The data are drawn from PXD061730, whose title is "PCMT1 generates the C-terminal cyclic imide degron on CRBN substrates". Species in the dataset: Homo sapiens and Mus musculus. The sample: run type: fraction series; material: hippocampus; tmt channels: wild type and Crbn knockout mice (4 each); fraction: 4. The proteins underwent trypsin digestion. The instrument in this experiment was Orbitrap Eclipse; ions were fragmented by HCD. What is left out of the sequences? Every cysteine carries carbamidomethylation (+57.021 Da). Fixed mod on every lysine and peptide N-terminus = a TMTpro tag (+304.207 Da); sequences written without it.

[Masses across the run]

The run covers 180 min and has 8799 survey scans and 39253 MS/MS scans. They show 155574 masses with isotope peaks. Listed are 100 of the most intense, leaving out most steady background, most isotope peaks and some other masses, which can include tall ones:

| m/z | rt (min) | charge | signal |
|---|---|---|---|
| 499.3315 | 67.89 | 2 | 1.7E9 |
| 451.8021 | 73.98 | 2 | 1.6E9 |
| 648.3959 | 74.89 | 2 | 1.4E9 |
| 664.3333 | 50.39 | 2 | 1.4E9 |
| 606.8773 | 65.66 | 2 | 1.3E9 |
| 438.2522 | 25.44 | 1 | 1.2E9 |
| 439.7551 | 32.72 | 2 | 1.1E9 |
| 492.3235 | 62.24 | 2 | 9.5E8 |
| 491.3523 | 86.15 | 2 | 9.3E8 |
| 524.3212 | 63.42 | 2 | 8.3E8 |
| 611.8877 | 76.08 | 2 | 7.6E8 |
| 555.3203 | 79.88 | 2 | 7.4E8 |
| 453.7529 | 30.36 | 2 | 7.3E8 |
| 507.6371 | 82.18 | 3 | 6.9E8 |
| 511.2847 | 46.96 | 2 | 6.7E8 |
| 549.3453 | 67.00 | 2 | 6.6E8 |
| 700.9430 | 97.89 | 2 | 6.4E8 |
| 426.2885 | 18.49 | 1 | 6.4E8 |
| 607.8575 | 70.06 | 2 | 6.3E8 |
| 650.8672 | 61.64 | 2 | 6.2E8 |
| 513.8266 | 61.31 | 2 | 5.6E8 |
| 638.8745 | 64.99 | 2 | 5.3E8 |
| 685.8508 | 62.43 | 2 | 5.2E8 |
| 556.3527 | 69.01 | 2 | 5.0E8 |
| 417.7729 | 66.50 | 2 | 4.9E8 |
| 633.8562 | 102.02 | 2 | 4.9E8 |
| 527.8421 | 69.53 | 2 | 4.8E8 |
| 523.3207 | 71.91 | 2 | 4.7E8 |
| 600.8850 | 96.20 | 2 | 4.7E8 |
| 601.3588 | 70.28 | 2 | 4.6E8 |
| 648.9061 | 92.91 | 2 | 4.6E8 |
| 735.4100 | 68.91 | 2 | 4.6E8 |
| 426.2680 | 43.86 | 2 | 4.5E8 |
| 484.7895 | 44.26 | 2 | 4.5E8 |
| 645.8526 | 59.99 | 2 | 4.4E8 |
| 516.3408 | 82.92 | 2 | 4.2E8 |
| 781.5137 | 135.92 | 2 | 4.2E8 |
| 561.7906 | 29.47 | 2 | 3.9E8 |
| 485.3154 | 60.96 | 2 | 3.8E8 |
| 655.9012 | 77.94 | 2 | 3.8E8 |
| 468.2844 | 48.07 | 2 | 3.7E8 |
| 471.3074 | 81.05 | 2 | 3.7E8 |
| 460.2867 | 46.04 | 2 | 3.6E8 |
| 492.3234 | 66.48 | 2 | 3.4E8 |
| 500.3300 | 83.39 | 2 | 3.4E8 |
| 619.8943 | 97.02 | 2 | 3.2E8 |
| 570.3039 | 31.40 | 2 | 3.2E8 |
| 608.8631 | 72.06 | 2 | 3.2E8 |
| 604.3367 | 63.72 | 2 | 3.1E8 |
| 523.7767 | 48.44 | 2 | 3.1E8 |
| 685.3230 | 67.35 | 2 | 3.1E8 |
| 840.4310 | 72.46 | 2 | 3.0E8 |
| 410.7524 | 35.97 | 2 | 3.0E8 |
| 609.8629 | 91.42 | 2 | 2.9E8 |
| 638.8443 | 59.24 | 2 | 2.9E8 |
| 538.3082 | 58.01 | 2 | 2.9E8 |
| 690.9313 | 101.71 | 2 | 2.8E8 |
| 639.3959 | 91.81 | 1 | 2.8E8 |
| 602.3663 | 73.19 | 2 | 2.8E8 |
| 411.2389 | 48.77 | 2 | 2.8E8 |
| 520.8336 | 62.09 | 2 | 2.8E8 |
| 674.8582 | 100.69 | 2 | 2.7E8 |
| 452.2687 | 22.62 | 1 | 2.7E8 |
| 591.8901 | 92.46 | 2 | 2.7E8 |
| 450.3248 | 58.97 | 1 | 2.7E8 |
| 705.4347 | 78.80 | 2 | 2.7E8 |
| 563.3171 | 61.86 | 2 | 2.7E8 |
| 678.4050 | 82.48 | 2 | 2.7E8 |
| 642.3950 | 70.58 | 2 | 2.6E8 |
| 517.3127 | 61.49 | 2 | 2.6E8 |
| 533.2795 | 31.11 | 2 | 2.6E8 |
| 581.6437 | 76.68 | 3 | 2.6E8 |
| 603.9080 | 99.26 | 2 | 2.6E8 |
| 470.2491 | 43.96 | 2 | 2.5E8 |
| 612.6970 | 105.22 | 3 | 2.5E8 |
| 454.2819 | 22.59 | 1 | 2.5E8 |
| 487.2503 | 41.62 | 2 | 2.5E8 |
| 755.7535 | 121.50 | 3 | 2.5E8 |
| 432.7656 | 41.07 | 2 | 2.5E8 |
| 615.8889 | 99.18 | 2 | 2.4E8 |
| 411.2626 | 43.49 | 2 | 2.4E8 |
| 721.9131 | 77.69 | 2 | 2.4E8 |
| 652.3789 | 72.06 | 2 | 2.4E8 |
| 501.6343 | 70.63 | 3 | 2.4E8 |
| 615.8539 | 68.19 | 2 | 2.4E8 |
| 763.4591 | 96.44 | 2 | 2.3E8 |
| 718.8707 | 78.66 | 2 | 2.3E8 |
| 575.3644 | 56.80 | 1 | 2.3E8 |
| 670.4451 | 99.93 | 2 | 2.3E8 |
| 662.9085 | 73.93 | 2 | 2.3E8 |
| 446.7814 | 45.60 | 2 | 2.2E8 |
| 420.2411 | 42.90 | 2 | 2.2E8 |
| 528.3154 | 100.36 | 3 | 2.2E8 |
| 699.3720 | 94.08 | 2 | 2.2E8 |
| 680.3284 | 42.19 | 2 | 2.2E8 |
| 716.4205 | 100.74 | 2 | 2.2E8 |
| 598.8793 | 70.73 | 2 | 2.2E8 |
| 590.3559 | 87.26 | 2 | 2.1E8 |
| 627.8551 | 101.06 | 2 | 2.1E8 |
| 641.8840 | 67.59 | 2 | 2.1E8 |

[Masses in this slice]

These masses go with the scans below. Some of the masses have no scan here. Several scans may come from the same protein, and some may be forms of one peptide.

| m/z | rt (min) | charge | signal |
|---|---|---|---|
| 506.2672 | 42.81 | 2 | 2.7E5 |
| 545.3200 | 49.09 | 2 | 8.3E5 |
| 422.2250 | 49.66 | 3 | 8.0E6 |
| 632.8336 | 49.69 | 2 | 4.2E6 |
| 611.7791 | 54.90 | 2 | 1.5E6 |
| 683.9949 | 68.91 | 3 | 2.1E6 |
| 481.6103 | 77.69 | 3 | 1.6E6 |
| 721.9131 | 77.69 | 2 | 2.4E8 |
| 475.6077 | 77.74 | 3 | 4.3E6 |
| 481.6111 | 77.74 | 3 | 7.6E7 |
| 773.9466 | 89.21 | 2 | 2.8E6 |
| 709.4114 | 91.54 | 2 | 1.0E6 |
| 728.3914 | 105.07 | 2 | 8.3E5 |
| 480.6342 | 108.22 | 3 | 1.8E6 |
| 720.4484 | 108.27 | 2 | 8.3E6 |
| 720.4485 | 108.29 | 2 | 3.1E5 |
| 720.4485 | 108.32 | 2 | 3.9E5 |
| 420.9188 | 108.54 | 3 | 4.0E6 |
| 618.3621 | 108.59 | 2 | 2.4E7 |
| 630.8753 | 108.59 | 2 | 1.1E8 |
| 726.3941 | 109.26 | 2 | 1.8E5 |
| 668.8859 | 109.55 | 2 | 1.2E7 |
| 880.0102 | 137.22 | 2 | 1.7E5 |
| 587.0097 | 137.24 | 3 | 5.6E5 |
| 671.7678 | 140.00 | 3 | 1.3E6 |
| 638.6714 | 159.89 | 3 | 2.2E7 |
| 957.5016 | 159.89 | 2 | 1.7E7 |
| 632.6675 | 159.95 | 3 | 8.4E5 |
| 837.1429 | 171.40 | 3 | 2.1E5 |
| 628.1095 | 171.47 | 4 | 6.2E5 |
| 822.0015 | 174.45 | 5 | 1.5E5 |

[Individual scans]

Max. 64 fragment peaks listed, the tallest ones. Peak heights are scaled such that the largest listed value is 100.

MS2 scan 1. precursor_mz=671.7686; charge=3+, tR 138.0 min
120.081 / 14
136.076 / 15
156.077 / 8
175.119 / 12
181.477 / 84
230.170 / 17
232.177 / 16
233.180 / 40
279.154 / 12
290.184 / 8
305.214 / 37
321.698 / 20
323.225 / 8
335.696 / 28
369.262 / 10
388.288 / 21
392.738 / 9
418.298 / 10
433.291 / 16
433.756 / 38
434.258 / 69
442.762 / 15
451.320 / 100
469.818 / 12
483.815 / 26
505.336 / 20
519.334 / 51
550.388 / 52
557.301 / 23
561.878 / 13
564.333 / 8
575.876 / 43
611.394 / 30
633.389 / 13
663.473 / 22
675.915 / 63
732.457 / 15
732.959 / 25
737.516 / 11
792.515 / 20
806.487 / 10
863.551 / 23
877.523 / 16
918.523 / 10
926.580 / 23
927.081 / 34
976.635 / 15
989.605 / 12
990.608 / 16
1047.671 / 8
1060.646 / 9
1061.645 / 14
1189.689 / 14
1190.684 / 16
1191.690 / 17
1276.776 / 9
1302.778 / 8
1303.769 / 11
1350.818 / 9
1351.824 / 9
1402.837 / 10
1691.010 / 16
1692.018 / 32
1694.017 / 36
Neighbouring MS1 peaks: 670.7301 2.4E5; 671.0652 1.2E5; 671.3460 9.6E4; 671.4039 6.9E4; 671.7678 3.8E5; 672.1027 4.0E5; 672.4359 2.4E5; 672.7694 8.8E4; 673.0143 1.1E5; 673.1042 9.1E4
Peaks accounted for: y1 = 451.32 | y2 = 550.39 | y3 = 663.47 | y4 = 792.52 | y5 = 863.55 | y6 = 976.64 | y7 = 1047.67 | y9 = 1276.78 | b1 = 737.52 | b1 2+ = 369.26 | b2 2+ = 433.29 | b3 2+ = 483.82 | b4 2+ = 519.33 | b5 2+ = 575.88 | b6 2+ = 611.39 | b7 = 1350.82 | b7 2+ = 675.92 | b8 2+ = 732.46 | whole tag = 305.21 | b8 2+ M+1 = 732.96 | b7 M+1 = 1351.82
Best candidate: KQTALAELVK
Estimated confidence: secure, 99%
Close rivals: -
Source protein: Albumin (Alb, P07724)

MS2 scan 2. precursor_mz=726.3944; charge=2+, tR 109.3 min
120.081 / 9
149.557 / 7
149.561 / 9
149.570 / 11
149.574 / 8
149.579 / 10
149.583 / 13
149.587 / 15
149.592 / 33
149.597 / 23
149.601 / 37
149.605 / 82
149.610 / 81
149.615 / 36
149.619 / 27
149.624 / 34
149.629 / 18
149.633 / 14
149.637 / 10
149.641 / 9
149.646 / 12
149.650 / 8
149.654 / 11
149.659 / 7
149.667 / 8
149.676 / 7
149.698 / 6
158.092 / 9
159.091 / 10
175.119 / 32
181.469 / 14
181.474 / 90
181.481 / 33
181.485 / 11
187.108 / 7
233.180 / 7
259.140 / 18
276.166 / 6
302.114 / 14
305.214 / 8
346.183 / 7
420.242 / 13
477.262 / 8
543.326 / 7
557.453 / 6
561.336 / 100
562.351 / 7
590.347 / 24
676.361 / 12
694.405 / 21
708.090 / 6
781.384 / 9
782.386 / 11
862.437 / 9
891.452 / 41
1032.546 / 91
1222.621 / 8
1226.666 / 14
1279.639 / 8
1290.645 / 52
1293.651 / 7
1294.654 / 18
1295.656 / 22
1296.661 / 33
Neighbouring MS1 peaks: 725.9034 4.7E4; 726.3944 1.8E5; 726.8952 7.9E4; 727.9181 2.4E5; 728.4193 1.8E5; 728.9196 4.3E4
Peaks accounted for: y1 = 175.12 | y2 = 276.17 | y5 = 561.34 | y6 = 676.36 | y7 = 862.44 | y9 = 1032.55 | b1 = 420.24 | b2 = 477.26 | b3 = 590.35 | b5 = 891.45 | y1-NH3 = 158.09 | y2-NH3 = 259.14 | y5-H2O = 543.33 | a3 = 562.35 | imm W = 159.09 | whole tag = 305.21
Best candidate: DGIWDVSVTR
Estimated confidence: secure, 99%
Close rivals: -
Source protein: WD repeat-containing protein 37 (Wdr37, Q8CBE3)

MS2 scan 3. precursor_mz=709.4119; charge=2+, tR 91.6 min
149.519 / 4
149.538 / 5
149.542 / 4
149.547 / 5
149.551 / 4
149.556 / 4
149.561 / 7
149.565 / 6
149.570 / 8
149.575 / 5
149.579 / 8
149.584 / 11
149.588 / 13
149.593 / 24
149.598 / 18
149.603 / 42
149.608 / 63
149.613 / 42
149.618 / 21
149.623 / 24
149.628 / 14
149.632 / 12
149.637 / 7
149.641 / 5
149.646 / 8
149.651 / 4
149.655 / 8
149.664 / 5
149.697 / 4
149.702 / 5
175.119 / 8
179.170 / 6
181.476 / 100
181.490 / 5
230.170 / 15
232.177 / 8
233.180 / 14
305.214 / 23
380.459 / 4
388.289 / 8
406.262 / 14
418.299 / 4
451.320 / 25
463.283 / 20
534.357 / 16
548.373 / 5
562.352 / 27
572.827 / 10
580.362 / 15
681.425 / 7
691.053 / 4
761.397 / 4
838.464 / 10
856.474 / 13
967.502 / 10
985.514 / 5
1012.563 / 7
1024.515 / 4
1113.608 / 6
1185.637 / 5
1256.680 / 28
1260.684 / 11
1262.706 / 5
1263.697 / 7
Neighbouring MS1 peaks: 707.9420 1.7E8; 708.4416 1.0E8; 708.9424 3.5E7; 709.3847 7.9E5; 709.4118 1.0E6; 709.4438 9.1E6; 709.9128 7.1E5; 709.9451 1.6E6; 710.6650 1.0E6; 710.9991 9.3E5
Peaks accounted for: y1 = 451.32 | y2 = 580.36 | y4 = 856.47 | y6 = 1012.56 | b1 = 406.26 | b2 = 463.28 | b3 = 562.35 | b5 = 838.46 | b6 = 967.50 | a3 = 534.36 | whole tag = 305.21
Best candidate: TGVFEEK
Estimated confidence: probable, 90%
Close rivals: -
Source protein: Calmegin (Clgn, P52194)

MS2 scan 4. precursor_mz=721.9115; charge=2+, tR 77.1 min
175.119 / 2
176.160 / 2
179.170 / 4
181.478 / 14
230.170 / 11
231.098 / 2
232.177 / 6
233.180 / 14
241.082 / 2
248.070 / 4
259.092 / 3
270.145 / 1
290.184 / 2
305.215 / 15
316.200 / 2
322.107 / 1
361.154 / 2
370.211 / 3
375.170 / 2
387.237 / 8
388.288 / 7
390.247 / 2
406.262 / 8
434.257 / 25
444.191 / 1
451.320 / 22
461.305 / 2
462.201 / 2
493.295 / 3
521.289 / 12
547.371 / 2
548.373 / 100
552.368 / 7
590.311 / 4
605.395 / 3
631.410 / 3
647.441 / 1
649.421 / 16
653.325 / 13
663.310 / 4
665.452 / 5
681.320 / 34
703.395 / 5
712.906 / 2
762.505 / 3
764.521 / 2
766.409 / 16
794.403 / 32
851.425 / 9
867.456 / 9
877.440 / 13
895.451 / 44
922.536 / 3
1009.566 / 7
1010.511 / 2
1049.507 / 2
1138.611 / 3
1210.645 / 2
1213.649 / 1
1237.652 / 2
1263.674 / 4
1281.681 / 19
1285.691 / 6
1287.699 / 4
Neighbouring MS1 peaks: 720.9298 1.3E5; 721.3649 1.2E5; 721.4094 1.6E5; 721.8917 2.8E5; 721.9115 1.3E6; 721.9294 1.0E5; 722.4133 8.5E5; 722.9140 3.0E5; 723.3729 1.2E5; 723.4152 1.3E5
Peaks accounted for: y1 = 451.32 | y2 = 548.37 | y3 = 649.42 | y4 = 762.51 | y5 = 922.54 | y6 = 1009.57 | b1 = 434.26 | b2 = 521.29 | b3 = 681.32 | b4 = 794.40 | b5 = 895.45 | y3-H2O = 631.41 | b3-H2O = 663.31 | b5-H2O = 877.44 | a1 = 406.26 | a2 = 493.30 | a3 = 653.33 | a4 = 766.41 | a5 = 867.46 | prec-H2O 2+ = 712.91 | int SC = 248.07 | int SCL = 361.15 | int CLT = 375.17 | int SCLT = 462.20 | whole tag = 305.22
Best candidate: ESCLTPK
Estimated confidence: secure, 99%
Close rivals: -
Source protein: Albumin (Alb, P07724)

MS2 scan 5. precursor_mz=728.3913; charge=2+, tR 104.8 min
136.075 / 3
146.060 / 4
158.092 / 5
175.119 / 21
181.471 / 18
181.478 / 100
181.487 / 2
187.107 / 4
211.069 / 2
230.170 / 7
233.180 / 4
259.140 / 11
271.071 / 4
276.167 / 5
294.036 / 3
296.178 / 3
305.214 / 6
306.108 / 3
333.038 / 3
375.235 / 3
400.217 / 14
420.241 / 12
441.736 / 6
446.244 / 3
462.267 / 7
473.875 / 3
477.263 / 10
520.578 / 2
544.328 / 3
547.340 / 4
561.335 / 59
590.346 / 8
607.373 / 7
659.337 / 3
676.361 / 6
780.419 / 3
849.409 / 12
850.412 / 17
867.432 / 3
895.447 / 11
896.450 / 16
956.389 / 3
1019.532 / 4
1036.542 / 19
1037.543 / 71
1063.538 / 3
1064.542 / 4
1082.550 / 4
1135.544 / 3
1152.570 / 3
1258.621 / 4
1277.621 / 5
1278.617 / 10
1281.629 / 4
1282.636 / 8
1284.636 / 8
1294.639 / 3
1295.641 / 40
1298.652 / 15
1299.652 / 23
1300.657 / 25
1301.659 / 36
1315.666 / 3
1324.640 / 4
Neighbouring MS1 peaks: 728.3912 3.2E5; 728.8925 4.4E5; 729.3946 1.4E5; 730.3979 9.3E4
Relative to scan 2, this peptide measures about 3.99 Da heavier. The peaks in common include that scan's b1, b2, b3, y1, y2, y5 and y6. Shifted by that mass: scan 2's b5 to 895.45, y9 to 1036.54.
Peaks accounted for: y1 = 175.12 | y2 = 276.17 | y3 = 375.24 | y4 = 462.27 | y5 = 561.34 | y6 = 676.36 | y9 = 1036.54 | b1 = 420.24 | b2 = 477.26 | b3 = 590.35 | b4 = 780.42 | b5 = 895.45 | y1-NH3 = 158.09 | y2-NH3 = 259.14 | y6-NH3 = 659.34 | y7-NH3 = 849.41 | b7-H2O = 1063.54 | whole tag = 305.21 | b7-H2O M+1 = 1064.54
Best candidate: DGIW(kyn)DVSVTR
Estimated confidence: probable, 90%
Close rivals: -
Source protein: WD repeat-containing protein 37 (Wdr37, Q8CBE3)

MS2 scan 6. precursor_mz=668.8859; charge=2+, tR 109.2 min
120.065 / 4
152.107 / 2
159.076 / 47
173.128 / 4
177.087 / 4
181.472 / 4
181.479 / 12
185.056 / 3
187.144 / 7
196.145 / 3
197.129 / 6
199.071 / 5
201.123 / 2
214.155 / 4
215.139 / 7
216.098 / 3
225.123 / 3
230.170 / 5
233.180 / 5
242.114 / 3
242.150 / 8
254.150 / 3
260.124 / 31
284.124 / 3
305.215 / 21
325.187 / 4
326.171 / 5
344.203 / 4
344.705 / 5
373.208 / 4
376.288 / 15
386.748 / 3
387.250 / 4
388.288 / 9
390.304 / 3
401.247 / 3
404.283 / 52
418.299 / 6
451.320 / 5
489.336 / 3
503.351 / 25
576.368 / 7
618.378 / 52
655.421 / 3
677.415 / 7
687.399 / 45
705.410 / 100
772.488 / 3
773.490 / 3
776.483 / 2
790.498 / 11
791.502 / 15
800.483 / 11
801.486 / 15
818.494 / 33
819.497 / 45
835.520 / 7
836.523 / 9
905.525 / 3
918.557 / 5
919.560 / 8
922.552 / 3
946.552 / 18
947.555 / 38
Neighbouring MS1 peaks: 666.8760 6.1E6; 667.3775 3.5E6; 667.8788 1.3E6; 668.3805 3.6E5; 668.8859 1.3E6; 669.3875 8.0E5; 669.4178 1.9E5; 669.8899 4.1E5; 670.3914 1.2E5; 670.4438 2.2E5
Peaks accounted for: y1 = 120.07 | y2 = 177.09 | b1 = 404.28 | b2 = 503.35 | b3 = 618.38 | b4 = 705.41 | b5 = 818.49 | b6 = 946.55 | y2-H2O = 159.08 | y3-H2O = 260.12 | y4-H2O = 373.21 | b4-H2O = 687.40 | b5-H2O = 800.48 | a1 = 376.29 | a4 = 677.42 | a5 = 790.50 | a6 = 918.56 | int SL-CO = 173.13 | int LT-CO = 187.14 | int LT-H2O = 197.13 | int SL = 201.12 | int LQ-CO = 214.16 | int LT = 215.14 | int LQ = 242.15 | whole tag = 305.22
Best candidate: VVDSLQLTGT
Estimated confidence: secure, 99%
Close rivals: -
Source protein: Peroxiredoxin-6 (Prdx6, O08709)

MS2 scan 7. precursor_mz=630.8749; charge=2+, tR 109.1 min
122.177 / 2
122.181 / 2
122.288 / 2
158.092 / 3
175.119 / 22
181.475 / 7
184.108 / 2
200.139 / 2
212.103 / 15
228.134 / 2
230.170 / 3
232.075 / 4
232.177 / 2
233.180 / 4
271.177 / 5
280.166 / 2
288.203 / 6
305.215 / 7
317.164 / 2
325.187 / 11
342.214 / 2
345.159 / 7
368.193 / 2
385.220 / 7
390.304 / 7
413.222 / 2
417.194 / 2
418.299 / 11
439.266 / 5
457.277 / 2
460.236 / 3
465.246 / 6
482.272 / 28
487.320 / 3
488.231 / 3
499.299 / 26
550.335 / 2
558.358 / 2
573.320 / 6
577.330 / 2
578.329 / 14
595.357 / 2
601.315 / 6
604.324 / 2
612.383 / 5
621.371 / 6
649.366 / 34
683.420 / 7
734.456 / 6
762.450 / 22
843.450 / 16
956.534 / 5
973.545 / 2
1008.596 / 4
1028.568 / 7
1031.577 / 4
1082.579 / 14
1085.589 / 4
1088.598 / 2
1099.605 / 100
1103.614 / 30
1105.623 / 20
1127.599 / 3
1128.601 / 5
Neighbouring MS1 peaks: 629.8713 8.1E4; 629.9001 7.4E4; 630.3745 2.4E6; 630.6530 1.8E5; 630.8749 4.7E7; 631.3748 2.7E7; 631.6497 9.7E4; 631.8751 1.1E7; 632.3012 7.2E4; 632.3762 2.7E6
Peaks accounted for: y1 = 175.12 | y2 = 288.20 | y4 = 499.30 | y5 = 612.38 | y6 = 683.42 | y6 2+ = 342.21 | y7 = 843.45 | b1 = 418.30 | b2 = 578.33 | b3 = 649.37 | b4 = 762.45 | b6 = 973.55 | y1-NH3 = 158.09 | y2-NH3 = 271.18 | y3-NH3 = 385.22 | y4-NH3 = 482.27 | y5-NH3 = 595.36 | a1 = 390.30 | a2 = 550.34 | a3 = 621.37 | a4 = 734.46 | int PN-CO = 184.11 | int NL-CO = 200.14 | int PN = 212.10 | int NL = 228.13 | int CA = 232.08 | int IPN = 325.19 | int CAI = 345.16 | whole tag = 305.22
Best candidate: LCAIPNLR
Estimated confidence: secure, 99%
Close rivals: -
Source protein: Albumin (Alb, P07724)

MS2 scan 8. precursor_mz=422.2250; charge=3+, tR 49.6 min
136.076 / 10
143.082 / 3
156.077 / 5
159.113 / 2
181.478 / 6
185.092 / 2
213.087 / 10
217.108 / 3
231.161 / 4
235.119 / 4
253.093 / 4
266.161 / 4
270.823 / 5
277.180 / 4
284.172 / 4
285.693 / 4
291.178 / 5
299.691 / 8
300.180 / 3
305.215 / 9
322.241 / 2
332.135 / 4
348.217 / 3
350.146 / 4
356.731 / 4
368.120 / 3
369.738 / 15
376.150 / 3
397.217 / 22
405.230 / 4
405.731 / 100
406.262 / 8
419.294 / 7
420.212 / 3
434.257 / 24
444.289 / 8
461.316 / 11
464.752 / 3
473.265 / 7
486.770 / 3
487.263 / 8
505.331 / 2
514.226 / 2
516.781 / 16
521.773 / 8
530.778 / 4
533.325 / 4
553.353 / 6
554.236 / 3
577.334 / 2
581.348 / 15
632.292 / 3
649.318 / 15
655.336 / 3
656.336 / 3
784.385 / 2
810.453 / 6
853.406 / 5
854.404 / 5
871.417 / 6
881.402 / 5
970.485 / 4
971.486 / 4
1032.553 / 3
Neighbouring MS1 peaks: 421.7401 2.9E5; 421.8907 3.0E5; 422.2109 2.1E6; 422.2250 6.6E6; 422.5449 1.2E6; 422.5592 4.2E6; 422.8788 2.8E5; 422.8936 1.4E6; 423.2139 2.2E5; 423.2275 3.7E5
Peaks accounted for: b1 = 461.32 | b1 2+ = 231.16 | b2 2+ = 299.69 | b3 2+ = 348.22 | b4 = 810.45 | b4 2+ = 405.73 | b5 2+ = 487.26 | b6 2+ = 530.78 | b2-NH3 = 581.35 | b2-NH3 2+ = 291.18 | b4-NH3 2+ = 397.22 | b6-H2O 2+ = 521.77 | int PD-CO = 185.09 | int PD = 213.09 | int HP = 235.12 | int HPD = 350.15 | int PDY = 376.15 | imm Y = 136.08 | whole tag = 305.22
Best candidate: RHPDYSVS
Estimated confidence: probable, 95%
Close rivals: -
Source protein: Albumin (Alb, P07724)

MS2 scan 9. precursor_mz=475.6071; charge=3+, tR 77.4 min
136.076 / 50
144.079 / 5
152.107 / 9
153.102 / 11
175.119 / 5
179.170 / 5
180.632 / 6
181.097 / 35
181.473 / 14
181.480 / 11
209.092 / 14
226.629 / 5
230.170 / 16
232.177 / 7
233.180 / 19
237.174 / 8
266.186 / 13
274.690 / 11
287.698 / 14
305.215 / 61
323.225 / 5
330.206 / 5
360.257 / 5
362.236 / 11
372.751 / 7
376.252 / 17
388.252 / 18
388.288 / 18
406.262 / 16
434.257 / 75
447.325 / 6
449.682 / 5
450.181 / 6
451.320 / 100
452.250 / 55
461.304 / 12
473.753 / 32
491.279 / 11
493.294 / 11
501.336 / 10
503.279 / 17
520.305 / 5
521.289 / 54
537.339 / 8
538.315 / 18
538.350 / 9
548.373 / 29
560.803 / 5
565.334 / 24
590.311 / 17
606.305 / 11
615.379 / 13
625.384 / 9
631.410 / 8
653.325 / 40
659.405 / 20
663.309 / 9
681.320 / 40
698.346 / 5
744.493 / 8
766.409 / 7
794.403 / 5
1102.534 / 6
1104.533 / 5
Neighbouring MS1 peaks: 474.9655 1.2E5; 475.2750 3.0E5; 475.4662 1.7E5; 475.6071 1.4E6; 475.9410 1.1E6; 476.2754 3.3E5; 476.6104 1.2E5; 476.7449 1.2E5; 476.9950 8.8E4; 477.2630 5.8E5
Relative to scan 4, the neutral mass is about 18.01 Da lighter. Shared peaks include that scan's b1, b2, b3, b4, y1 and y2. Shifted by that mass: that scan's y3 to 631.41, y4 to 744.49.
Peaks accounted for: y1 = 451.32 | y2 = 548.37 | y2 2+ = 274.69 | y3 = 631.41 | y4 = 744.49 | y4 2+ = 372.75 | b1 = 434.26 | b2 = 521.29 | b3 = 681.32 | b4 = 794.40 | b2-H2O = 503.28 | b3-H2O = 663.31 | a1 = 406.26 | a2 = 493.29 | a3 = 653.33 | a4 = 766.41 | whole tag = 305.22
Best candidate: ESCLT(-h2o)PK
Estimated confidence: probable, 90%
Close rivals: -
Source protein: Albumin (Alb, P07724)

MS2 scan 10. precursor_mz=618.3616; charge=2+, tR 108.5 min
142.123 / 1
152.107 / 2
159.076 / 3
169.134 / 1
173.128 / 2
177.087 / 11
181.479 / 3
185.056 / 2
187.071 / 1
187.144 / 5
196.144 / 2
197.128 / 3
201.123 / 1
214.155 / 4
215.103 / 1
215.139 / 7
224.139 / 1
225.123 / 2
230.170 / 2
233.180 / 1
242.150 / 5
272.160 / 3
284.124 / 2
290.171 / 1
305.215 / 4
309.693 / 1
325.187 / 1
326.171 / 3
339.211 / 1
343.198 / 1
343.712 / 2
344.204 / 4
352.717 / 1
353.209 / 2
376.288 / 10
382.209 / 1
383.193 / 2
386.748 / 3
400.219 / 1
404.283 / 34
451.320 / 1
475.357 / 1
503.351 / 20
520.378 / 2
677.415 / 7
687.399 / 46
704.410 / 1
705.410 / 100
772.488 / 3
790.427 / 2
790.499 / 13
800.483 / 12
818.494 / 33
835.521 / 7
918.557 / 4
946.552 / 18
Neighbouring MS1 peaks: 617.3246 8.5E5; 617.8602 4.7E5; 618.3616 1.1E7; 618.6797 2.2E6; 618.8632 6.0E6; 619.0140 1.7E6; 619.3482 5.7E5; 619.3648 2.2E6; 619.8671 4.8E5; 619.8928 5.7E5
Against scan 6, the neutral mass is about 101.05 Da lighter. Recurring here: scan 6's b1, b2, b4, b5 and b6.
Peaks accounted for: y2 = 177.09 | y3 = 290.17 | b1 = 404.28 | b2 = 503.35 | b4 = 705.41 | b5 = 818.49 | b6 = 946.55 | y2-H2O = 159.08 | y3-H2O = 272.16 | y4-H2O = 400.22 | b4-H2O = 687.40 | b5-H2O = 800.48 | a1 = 376.29 | a2 = 475.36 | a4 = 677.42 | a5 = 790.50 | a6 = 918.56 | int SL-CO = 173.13 | int LT-CO = 187.14 | int LT-H2O = 197.13 | int SL = 201.12 | int LQ-CO = 214.16 | int VD = 215.10 | int LT = 215.14 | int LQ = 242.15 | int QLT-H2O = 325.19 | int QLT = 343.20 | whole tag = 305.22
Best candidate: VVDSLQLTG
Estimated confidence: secure, 99%
Close rivals: -
Source protein: Peroxiredoxin-6 (Prdx6, O08709)

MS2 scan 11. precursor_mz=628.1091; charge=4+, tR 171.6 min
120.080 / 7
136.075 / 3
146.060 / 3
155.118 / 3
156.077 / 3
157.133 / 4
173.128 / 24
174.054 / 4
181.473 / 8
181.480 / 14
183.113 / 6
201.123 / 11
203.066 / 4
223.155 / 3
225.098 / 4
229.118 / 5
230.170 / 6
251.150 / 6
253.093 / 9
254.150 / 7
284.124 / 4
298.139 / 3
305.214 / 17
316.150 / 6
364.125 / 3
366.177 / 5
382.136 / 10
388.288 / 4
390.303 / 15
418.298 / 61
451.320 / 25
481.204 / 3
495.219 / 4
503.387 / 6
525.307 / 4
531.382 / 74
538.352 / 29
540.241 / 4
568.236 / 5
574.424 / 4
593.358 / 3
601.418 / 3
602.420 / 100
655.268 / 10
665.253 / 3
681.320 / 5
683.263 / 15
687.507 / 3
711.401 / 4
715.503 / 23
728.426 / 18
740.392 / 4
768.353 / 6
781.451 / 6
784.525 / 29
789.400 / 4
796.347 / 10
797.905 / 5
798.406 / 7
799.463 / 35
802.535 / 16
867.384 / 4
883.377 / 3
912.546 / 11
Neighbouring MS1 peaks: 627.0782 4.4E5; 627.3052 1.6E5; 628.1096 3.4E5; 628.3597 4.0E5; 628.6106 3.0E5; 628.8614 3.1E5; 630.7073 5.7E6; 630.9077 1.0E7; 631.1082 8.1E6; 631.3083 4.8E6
Peaks accounted for: y1 = 451.32 | y2 = 538.35 | y3 = 728.43 | y4 = 799.46 | y5 = 912.55 | y6 2+ = 525.31 | y10 2+ = 740.39 | y11 2+ = 797.91 | b1 = 418.30 | b2 = 531.38 | b3 = 602.42 | b4 = 715.50 | b5 = 802.54 | y3-NH3 = 711.40 | y4-H2O = 781.45 | b5-H2O = 784.53 | a1 = 390.30 | a2 = 503.39 | a3 = 574.42 | a4 = 687.51 | int LS-CO = 173.13 | int LS-H2O = 183.11 | int LS = 201.12 | int DS = 203.07 | int HL-CO = 223.16 | int DH-CO = 225.10 | int ID = 229.12 | int HL = 251.15 | int DH = 253.09 | int SID-H2O = 298.14 | int SID = 316.15 | int EDH-H2O = 364.13 | int DHL = 366.18 | int EDH = 382.14 | int VEDH = 481.20 | int EDHL = 495.22 | whole tag = 305.21 | y11 2+ M+1 = 798.41
Best candidate: LIALSIDSVEDHLAW(kyn)SK
Estimated confidence: probable, 90%
Close rivals: -
Source protein: Peroxiredoxin-6 (Prdx6, O08709)

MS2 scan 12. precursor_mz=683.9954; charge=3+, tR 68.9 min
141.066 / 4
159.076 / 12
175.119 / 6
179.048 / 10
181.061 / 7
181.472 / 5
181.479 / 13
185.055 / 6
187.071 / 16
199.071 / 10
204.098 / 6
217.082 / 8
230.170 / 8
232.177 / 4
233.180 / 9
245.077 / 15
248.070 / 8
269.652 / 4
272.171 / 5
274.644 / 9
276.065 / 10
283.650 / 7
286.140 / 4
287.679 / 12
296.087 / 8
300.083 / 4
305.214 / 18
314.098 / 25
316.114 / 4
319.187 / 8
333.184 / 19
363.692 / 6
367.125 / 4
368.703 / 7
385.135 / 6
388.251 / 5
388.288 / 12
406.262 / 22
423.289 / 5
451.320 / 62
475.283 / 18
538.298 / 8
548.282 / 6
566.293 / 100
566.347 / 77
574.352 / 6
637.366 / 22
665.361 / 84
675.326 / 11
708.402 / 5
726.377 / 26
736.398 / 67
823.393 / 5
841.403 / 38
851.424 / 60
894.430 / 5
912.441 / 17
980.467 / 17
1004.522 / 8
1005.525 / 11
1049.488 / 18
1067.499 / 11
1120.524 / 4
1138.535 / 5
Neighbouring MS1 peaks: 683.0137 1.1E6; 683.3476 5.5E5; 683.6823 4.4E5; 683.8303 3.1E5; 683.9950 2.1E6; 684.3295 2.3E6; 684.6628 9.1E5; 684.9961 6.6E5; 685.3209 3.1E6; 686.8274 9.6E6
Peaks accounted for: y1 = 451.32 | y2 = 566.35 | y3 = 726.38 | y3 2+ = 363.69 | y4 = 841.40 | y5 = 912.44 | b1 = 406.26 | b2 = 566.29 | b3 = 665.36 | b4 = 736.40 | b5 = 851.42 | b6 = 980.47 | b7 = 1067.50 | b8 = 1138.54 | y4-H2O = 823.39 | y5-H2O = 894.43 | b2-H2O = 548.28 | b7-H2O = 1049.49 | b8-H2O = 1120.52 | a2 = 538.30 | a3 = 637.37 | a4 = 708.40 | int SA-H2O = 141.07 | int SA = 159.08 | int AD = 187.07 | int ES-H2O = 199.07 | int ES = 217.08 | int DE = 245.08 | int N(deam)C-CO = 248.07 | int N(deam)C = 276.07 | int VAD = 286.14 | int ADE = 316.11 | whole tag = 305.21
Best candidate: TCVADESAAN(deam)CDK
Estimated confidence: secure, 99%
Close rivals: -
Source protein: Albumin (Alb, P07724)

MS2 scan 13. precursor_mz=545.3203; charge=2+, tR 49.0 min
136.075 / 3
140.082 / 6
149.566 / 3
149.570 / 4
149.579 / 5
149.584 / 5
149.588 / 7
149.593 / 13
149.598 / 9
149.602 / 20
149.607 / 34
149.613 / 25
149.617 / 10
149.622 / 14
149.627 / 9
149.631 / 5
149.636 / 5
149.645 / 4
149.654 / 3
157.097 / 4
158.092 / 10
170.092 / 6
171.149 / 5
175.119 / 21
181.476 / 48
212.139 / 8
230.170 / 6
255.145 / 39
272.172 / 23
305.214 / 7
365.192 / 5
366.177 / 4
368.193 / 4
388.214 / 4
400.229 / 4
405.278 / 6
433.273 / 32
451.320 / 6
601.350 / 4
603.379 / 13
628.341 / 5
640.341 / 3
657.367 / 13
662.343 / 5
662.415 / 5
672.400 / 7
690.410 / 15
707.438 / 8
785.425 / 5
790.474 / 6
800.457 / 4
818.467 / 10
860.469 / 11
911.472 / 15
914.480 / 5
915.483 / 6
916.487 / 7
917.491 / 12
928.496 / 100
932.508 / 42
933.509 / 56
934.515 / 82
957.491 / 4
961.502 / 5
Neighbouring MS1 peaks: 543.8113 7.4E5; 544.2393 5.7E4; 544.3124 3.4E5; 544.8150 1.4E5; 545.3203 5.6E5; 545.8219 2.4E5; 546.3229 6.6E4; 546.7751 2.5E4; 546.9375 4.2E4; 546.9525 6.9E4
Peaks accounted for: y1 = 175.12 | y2 = 272.17 | y3 = 400.23 | y6 = 657.37 | b1 = 433.27 | b3 = 603.38 | b4 = 690.41 | b5 = 818.47 | y1-NH3 = 158.09 | y2-NH3 = 255.15 | y6-NH3 = 640.34 | b4-H2O = 672.40 | b5-H2O = 800.46 | a1 = 405.28 | a4 = 662.42 | a5 = 790.47 | whole tag = 305.21
Best candidate: QIGSQPR
Estimated confidence: secure, 98%
Close rivals: -
Source protein: MKIAA0297 protein (Tecpr2, Q6ZQE1)

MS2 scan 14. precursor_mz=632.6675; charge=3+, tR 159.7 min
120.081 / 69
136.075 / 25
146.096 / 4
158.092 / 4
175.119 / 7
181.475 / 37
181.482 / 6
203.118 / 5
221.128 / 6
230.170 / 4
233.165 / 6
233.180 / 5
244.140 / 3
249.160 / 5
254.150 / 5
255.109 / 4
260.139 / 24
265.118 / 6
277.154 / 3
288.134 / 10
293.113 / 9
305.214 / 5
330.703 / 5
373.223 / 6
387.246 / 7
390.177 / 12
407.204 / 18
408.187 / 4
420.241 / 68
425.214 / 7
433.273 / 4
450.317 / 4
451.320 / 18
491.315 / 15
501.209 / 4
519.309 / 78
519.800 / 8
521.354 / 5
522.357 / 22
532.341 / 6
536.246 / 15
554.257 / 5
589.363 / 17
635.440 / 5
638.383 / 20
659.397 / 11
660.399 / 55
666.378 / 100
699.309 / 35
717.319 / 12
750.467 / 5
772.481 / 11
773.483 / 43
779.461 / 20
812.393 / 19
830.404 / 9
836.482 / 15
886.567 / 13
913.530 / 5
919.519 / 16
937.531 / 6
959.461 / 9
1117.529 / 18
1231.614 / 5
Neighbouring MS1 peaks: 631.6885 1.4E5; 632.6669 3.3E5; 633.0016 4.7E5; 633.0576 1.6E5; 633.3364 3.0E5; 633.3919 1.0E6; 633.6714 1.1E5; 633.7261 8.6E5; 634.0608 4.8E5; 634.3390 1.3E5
Peaks accounted for: no assignments
Best candidate: unidentified

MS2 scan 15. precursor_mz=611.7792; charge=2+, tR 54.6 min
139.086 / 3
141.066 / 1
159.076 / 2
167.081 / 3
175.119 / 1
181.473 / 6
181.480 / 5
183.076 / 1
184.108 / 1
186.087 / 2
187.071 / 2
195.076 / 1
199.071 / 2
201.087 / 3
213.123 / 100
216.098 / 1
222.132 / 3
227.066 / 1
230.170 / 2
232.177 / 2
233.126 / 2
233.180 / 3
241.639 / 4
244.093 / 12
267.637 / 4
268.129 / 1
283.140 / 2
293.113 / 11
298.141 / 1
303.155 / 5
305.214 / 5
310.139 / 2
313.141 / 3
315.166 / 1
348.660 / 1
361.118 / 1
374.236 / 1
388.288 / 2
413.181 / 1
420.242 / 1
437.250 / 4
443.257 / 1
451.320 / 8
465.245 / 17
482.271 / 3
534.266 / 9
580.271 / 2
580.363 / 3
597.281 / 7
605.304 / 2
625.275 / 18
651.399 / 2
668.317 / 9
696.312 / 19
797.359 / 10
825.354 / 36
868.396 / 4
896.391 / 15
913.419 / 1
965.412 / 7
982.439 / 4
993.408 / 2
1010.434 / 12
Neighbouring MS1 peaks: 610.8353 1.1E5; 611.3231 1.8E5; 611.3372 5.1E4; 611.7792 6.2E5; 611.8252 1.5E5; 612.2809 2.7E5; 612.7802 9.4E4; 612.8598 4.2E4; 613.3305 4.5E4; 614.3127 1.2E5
Peaks accounted for: y2 = 213.12 | b1 = 465.25 | b2 = 625.28 | b3 = 696.31 | b4 = 825.35 | b5 = 896.39 | b6 = 1010.43 | y3-NH3 = 310.14 | y6-H2O = 580.27 | b6-NH3 = 993.41 | a1 = 437.25 | a2 = 597.28 | a3 = 668.32 | a4 = 797.36 | a5 = 868.40 | a6 = 982.44 | int AE-H2O = 183.08 | int AN = 186.09 | int AE = 201.09 | int ANP = 283.14 | int CAE = 361.12 | whole tag = 305.21
Best candidate: CCAEANPP
Estimated confidence: secure, 98%
Close rivals: -
Source protein: Albumin (Alb, P07724)

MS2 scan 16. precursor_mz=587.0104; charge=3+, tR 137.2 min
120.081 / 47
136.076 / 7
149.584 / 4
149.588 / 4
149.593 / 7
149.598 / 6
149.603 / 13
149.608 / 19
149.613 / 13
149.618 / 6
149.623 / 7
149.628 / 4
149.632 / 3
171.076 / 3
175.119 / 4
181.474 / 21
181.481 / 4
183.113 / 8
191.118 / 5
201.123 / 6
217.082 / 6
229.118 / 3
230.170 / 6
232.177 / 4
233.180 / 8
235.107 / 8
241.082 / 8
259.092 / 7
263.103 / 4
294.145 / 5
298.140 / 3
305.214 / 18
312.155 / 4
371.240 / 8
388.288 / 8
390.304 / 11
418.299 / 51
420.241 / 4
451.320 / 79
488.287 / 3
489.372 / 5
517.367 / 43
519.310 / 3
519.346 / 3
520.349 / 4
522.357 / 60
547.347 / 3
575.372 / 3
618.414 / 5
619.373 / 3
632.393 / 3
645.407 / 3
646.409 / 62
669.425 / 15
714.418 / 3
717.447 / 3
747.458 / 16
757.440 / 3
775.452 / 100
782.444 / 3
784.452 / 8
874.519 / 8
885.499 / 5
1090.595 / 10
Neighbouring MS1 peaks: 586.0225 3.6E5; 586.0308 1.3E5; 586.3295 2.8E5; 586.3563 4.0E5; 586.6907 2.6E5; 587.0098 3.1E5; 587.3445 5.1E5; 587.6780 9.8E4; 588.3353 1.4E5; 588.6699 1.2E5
Peaks accounted for: y1 = 451.32 | y2 = 522.36 | y3 = 669.43 | y4 = 784.45 | y5 = 885.50 | b1 = 418.30 | b2 = 517.37 | b3 = 646.41 | b4 = 775.45 | b5 = 874.52 | b7 = 1090.60 | b4-H2O = 757.44 | a1 = 390.30 | a2 = 489.37 | a3 = 618.41 | a4 = 747.46 | int VT-H2O = 183.11 | int VT = 201.12 | int TD = 217.08 | int VQ(deam) = 229.12 | int DF-CO = 235.11 | int Q(deam)E-H2O = 241.08 | int Q(deam)E = 259.09 | int DF = 263.10 | imm F = 120.08 | whole tag = 305.21
Best candidate: LVQ(deam)EVTDFAK
Estimated confidence: secure, 99%
Close rivals: -
Source protein: Albumin (Alb, P07724)

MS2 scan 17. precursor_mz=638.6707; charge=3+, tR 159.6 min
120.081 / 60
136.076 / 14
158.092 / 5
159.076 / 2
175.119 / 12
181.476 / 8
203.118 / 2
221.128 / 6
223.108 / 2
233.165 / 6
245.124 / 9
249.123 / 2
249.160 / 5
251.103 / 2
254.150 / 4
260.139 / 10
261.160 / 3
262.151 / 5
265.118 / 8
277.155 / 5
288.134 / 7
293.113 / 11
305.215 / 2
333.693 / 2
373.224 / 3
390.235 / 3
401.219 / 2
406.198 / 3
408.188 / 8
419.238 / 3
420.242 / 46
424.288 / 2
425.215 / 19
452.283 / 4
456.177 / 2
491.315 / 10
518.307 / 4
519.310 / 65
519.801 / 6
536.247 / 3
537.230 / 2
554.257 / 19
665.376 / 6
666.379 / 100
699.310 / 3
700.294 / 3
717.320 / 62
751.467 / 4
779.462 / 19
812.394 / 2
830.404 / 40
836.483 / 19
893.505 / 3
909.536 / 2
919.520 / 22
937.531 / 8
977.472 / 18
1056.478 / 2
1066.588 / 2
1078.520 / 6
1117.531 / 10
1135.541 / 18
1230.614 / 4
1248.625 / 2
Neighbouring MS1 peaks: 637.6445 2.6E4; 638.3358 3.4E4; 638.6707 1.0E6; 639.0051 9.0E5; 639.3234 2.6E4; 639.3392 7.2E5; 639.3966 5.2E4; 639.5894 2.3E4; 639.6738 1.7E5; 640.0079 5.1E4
Peaks accounted for: y1 = 175.12 | y2 = 262.15 | y3 = 425.22 | y4 = 554.26 | y5 = 717.32 | y6 = 830.40 | y7 = 977.47 | y8 = 1078.52 | y9 = 1135.54 | y10 = 1248.63 | b1 = 420.24 | b2 = 519.31 | b3 = 666.38 | b4 = 779.46 | b5 = 836.48 | b6 = 937.53 | y1-NH3 = 158.09 | y2-NH3 = 245.12 | y3-NH3 = 408.19 | y4-H2O = 536.25 | y4-NH3 = 537.23 | y5-H2O = 699.31 | y5-NH3 = 700.29 | y6-H2O = 812.39 | y9-H2O = 1117.53 | y10-H2O = 1230.61 | b6-H2O = 919.52 | b7-H2O = 1066.59 | a2 = 491.32 | a4 = 751.47 | a6 = 909.54 | int GT = 159.08 | int TF-CO = 221.13 | int YS-CO = 223.11 | int FL-CO = 233.17 | int TF = 249.12 | int LY-CO = 249.16 | int YS = 251.10 | int FL = 261.16 | int YE-CO = 265.12 | int LY = 277.16 | int YE = 293.11 | int LYE = 406.20 | int YEY = 456.18 | imm F = 120.08 | imm Y = 136.08 | whole tag = 305.22
Best candidate: DVFLGTFLYEYSR
Estimated confidence: secure, 99%
Close rivals: -
Source protein: Albumin (Alb, P07724)

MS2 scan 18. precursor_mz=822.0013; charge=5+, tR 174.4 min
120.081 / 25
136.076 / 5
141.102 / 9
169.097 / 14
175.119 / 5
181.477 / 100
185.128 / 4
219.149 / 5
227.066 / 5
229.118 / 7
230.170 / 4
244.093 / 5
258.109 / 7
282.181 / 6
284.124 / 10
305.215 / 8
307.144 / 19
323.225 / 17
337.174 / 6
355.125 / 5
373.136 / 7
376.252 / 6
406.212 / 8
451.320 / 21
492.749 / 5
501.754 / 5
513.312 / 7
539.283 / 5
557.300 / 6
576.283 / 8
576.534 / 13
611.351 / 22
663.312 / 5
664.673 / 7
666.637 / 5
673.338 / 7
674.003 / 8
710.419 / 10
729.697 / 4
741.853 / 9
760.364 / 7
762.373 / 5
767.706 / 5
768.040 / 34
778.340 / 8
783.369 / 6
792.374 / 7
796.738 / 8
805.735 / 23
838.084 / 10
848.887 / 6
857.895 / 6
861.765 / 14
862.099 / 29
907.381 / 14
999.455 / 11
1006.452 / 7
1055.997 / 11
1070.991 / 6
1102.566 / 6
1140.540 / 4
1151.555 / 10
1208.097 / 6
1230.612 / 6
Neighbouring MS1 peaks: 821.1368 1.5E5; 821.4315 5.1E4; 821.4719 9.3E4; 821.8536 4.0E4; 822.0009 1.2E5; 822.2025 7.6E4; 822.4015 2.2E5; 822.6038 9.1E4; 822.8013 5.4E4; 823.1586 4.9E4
Peaks accounted for: y1 = 451.32 | y2 = 611.35 | y3 = 710.42 | b1 = 376.25 | b2 = 513.31 | b3 = 673.34 | b3 2+ = 337.17 | b6 2+ = 501.75 | b8 = 1230.61 | b10 2+ = 741.85 | b11 2+ = 792.37 | b12 2+ = 857.90 | b15 2+ = 999.46 | b15 3+ = 666.64 | b16 2+ = 1056.00 | b18 3+ = 760.36 | b6-H2O 2+ = 492.75 | b11-H2O 2+ = 783.37 | b12-H2O 2+ = 848.89 | int AAD = 258.11 | int LPA = 282.18 | int PAD = 284.12 | int EDQ-H2O = 355.13 | int EDQ = 373.14 | int PAIAAD = 539.28 | imm F = 120.08 | whole tag = 305.22
Best candidate: AHCLSEVEHDTMPADLPAIAADFVEDQEVCK
Estimated confidence: probable, 90%
Close rivals: -
Source protein: Albumin (Alb, P07724)

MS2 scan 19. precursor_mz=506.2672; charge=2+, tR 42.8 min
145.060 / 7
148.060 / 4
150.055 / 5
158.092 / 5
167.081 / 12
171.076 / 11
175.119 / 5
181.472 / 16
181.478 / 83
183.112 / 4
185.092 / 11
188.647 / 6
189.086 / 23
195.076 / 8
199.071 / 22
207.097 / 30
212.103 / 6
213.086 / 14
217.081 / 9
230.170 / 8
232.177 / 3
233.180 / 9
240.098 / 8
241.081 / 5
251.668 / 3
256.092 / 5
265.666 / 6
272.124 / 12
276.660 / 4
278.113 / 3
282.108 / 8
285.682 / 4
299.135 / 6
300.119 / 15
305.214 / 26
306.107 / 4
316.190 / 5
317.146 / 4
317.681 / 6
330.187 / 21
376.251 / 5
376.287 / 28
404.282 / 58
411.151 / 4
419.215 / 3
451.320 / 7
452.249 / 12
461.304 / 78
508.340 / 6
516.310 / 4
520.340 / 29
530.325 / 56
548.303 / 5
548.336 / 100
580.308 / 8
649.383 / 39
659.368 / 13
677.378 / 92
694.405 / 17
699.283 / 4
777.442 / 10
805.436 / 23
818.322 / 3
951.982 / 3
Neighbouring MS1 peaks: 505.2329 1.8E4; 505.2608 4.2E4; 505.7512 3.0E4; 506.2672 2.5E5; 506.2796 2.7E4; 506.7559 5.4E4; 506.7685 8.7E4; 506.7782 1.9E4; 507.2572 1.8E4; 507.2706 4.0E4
Peaks accounted for: y2 = 207.10 | b1 = 404.28 | b2 = 461.30 | b3 = 548.34 | b4 = 677.38 | b5 = 805.44 | y2-H2O = 189.09 | y3-H2O = 317.15 | b3-H2O = 530.33 | b4-H2O = 659.37 | a1 = 376.29 | a3 = 520.34 | a4 = 649.38 | a5 = 777.44 | int GS = 145.06 | int SE-H2O = 199.07 | int SE = 217.08 | whole tag = 305.21
Best candidate: VGSEQTS
Estimated confidence: outside chance, 30%
Close rivals: -
Source protein: 4-hydroxybenzoate polyprenyltransferase, mitochondrial (Coq2, Q66JT7), if the peptide is right

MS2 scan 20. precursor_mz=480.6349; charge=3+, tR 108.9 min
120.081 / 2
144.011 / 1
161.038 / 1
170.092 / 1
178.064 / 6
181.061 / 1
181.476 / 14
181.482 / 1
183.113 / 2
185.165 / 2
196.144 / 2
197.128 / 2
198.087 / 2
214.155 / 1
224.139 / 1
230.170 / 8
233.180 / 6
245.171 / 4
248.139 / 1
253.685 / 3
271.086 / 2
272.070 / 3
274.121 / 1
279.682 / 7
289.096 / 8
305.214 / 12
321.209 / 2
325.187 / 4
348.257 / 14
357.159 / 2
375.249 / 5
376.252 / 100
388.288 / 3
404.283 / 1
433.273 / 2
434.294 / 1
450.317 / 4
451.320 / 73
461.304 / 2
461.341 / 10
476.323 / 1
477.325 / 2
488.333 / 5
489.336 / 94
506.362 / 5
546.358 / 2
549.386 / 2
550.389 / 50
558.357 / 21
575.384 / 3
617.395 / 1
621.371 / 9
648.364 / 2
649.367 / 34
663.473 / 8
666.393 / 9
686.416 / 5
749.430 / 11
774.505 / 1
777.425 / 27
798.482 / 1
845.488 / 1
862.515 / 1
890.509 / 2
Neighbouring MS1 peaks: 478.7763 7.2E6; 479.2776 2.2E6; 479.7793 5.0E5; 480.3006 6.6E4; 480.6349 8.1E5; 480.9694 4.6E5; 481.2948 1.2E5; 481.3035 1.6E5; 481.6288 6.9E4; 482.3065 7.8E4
Peaks accounted for: y1 = 451.32 | y2 = 550.39 | y3 = 663.47 | b1 = 376.25 | b2 = 489.34 | b3 = 649.37 | b4 = 777.43 | b5 = 890.51 | y1-NH3 = 434.29 | y4-NH3 = 774.51 | a1 = 348.26 | a2 = 461.34 | a3 = 621.37 | a4 = 749.43 | a5 = 862.52 | int IC = 274.12 | int CQ = 289.10 | whole tag = 305.21
Best candidate: AICQLVK
Estimated confidence: secure, 99%
Close rivals: -
Source protein: WD repeat-containing protein 37 (Wdr37, Q8CBE3)

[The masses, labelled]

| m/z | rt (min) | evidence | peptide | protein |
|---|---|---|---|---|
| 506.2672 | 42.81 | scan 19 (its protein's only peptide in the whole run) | VGSEQTS (only a guess) | Coq2, if the peptide is right (rests on one peptide) |
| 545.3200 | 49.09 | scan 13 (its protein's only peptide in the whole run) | QIGSQPR | Tecpr2 (rests on one peptide) |
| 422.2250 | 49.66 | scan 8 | RHPDYSVS | Alb |
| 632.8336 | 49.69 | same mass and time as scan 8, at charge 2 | RHPDYSVS | Alb |
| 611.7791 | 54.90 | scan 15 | CCAEANPP | Alb |
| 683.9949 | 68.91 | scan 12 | TCVADESAAN(deam)CDK | Alb |
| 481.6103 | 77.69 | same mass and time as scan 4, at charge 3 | ESCLTPK | Alb |
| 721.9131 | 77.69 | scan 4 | ESCLTPK | Alb |
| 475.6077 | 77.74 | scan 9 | ESCLT(-h2o)PK | Alb |
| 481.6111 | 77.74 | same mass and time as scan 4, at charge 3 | ESCLTPK | Alb |
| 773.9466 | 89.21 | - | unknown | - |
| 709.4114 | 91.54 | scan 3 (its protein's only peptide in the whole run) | TGVFEEK | Clgn (rests on one peptide) |
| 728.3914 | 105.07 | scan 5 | DGIW(kyn)DVSVTR | Wdr37 |
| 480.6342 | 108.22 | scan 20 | AICQLVK | Wdr37 |
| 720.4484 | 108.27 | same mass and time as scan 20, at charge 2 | AICQLVK | Wdr37 |
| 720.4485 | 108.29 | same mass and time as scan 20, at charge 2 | AICQLVK | Wdr37 |
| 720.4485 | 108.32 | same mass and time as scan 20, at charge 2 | AICQLVK | Wdr37 |
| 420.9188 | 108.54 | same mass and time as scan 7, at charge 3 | LCAIPNLR | Alb |
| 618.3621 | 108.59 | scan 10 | VVDSLQLTG | Prdx6 |
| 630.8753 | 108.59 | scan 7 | LCAIPNLR | Alb |
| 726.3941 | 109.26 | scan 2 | DGIWDVSVTR | Wdr37 |
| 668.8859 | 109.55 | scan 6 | VVDSLQLTGT | Prdx6 |
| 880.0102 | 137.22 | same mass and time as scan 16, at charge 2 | LVQ(deam)EVTDFAK | Alb |
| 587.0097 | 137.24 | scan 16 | LVQ(deam)EVTDFAK | Alb |
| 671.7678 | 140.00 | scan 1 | KQTALAELVK | Alb |
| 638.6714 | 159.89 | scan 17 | DVFLGTFLYEYSR | Alb |
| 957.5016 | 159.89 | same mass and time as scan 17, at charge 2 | DVFLGTFLYEYSR | Alb |
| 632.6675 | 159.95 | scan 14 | unknown | - |
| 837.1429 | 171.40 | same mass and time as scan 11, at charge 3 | LIALSIDSVEDHLAW(kyn)SK | Prdx6 |
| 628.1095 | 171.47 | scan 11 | LIALSIDSVEDHLAW(kyn)SK | Prdx6 |
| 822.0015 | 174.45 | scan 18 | AHCLSEVEHDTMPADLPAIAADFVEDQEVCK | Alb |

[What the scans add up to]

- Scans 1, 4, 7, 8, 9, 12, 15, 16, 17 and 18: 9 peptides of Albumin (Alb, P07724). These scans cover residues 66-88, 98-105, 199-205, 311-341, 348-368, 384-391 and 549-558 of its 608 residues.
- Scans 2, 5 and 20: 2 peptides of WD repeat-containing protein 37 (Wdr37, Q8CBE3). These scans cover residues 144-150 and 157-166 of its 496 residues.
- Scans 6, 10 and 11: 3 peptides of Peroxiredoxin-6 (Prdx6, O08709). These scans cover residues 68-84 and 163-172 of its 224 residues.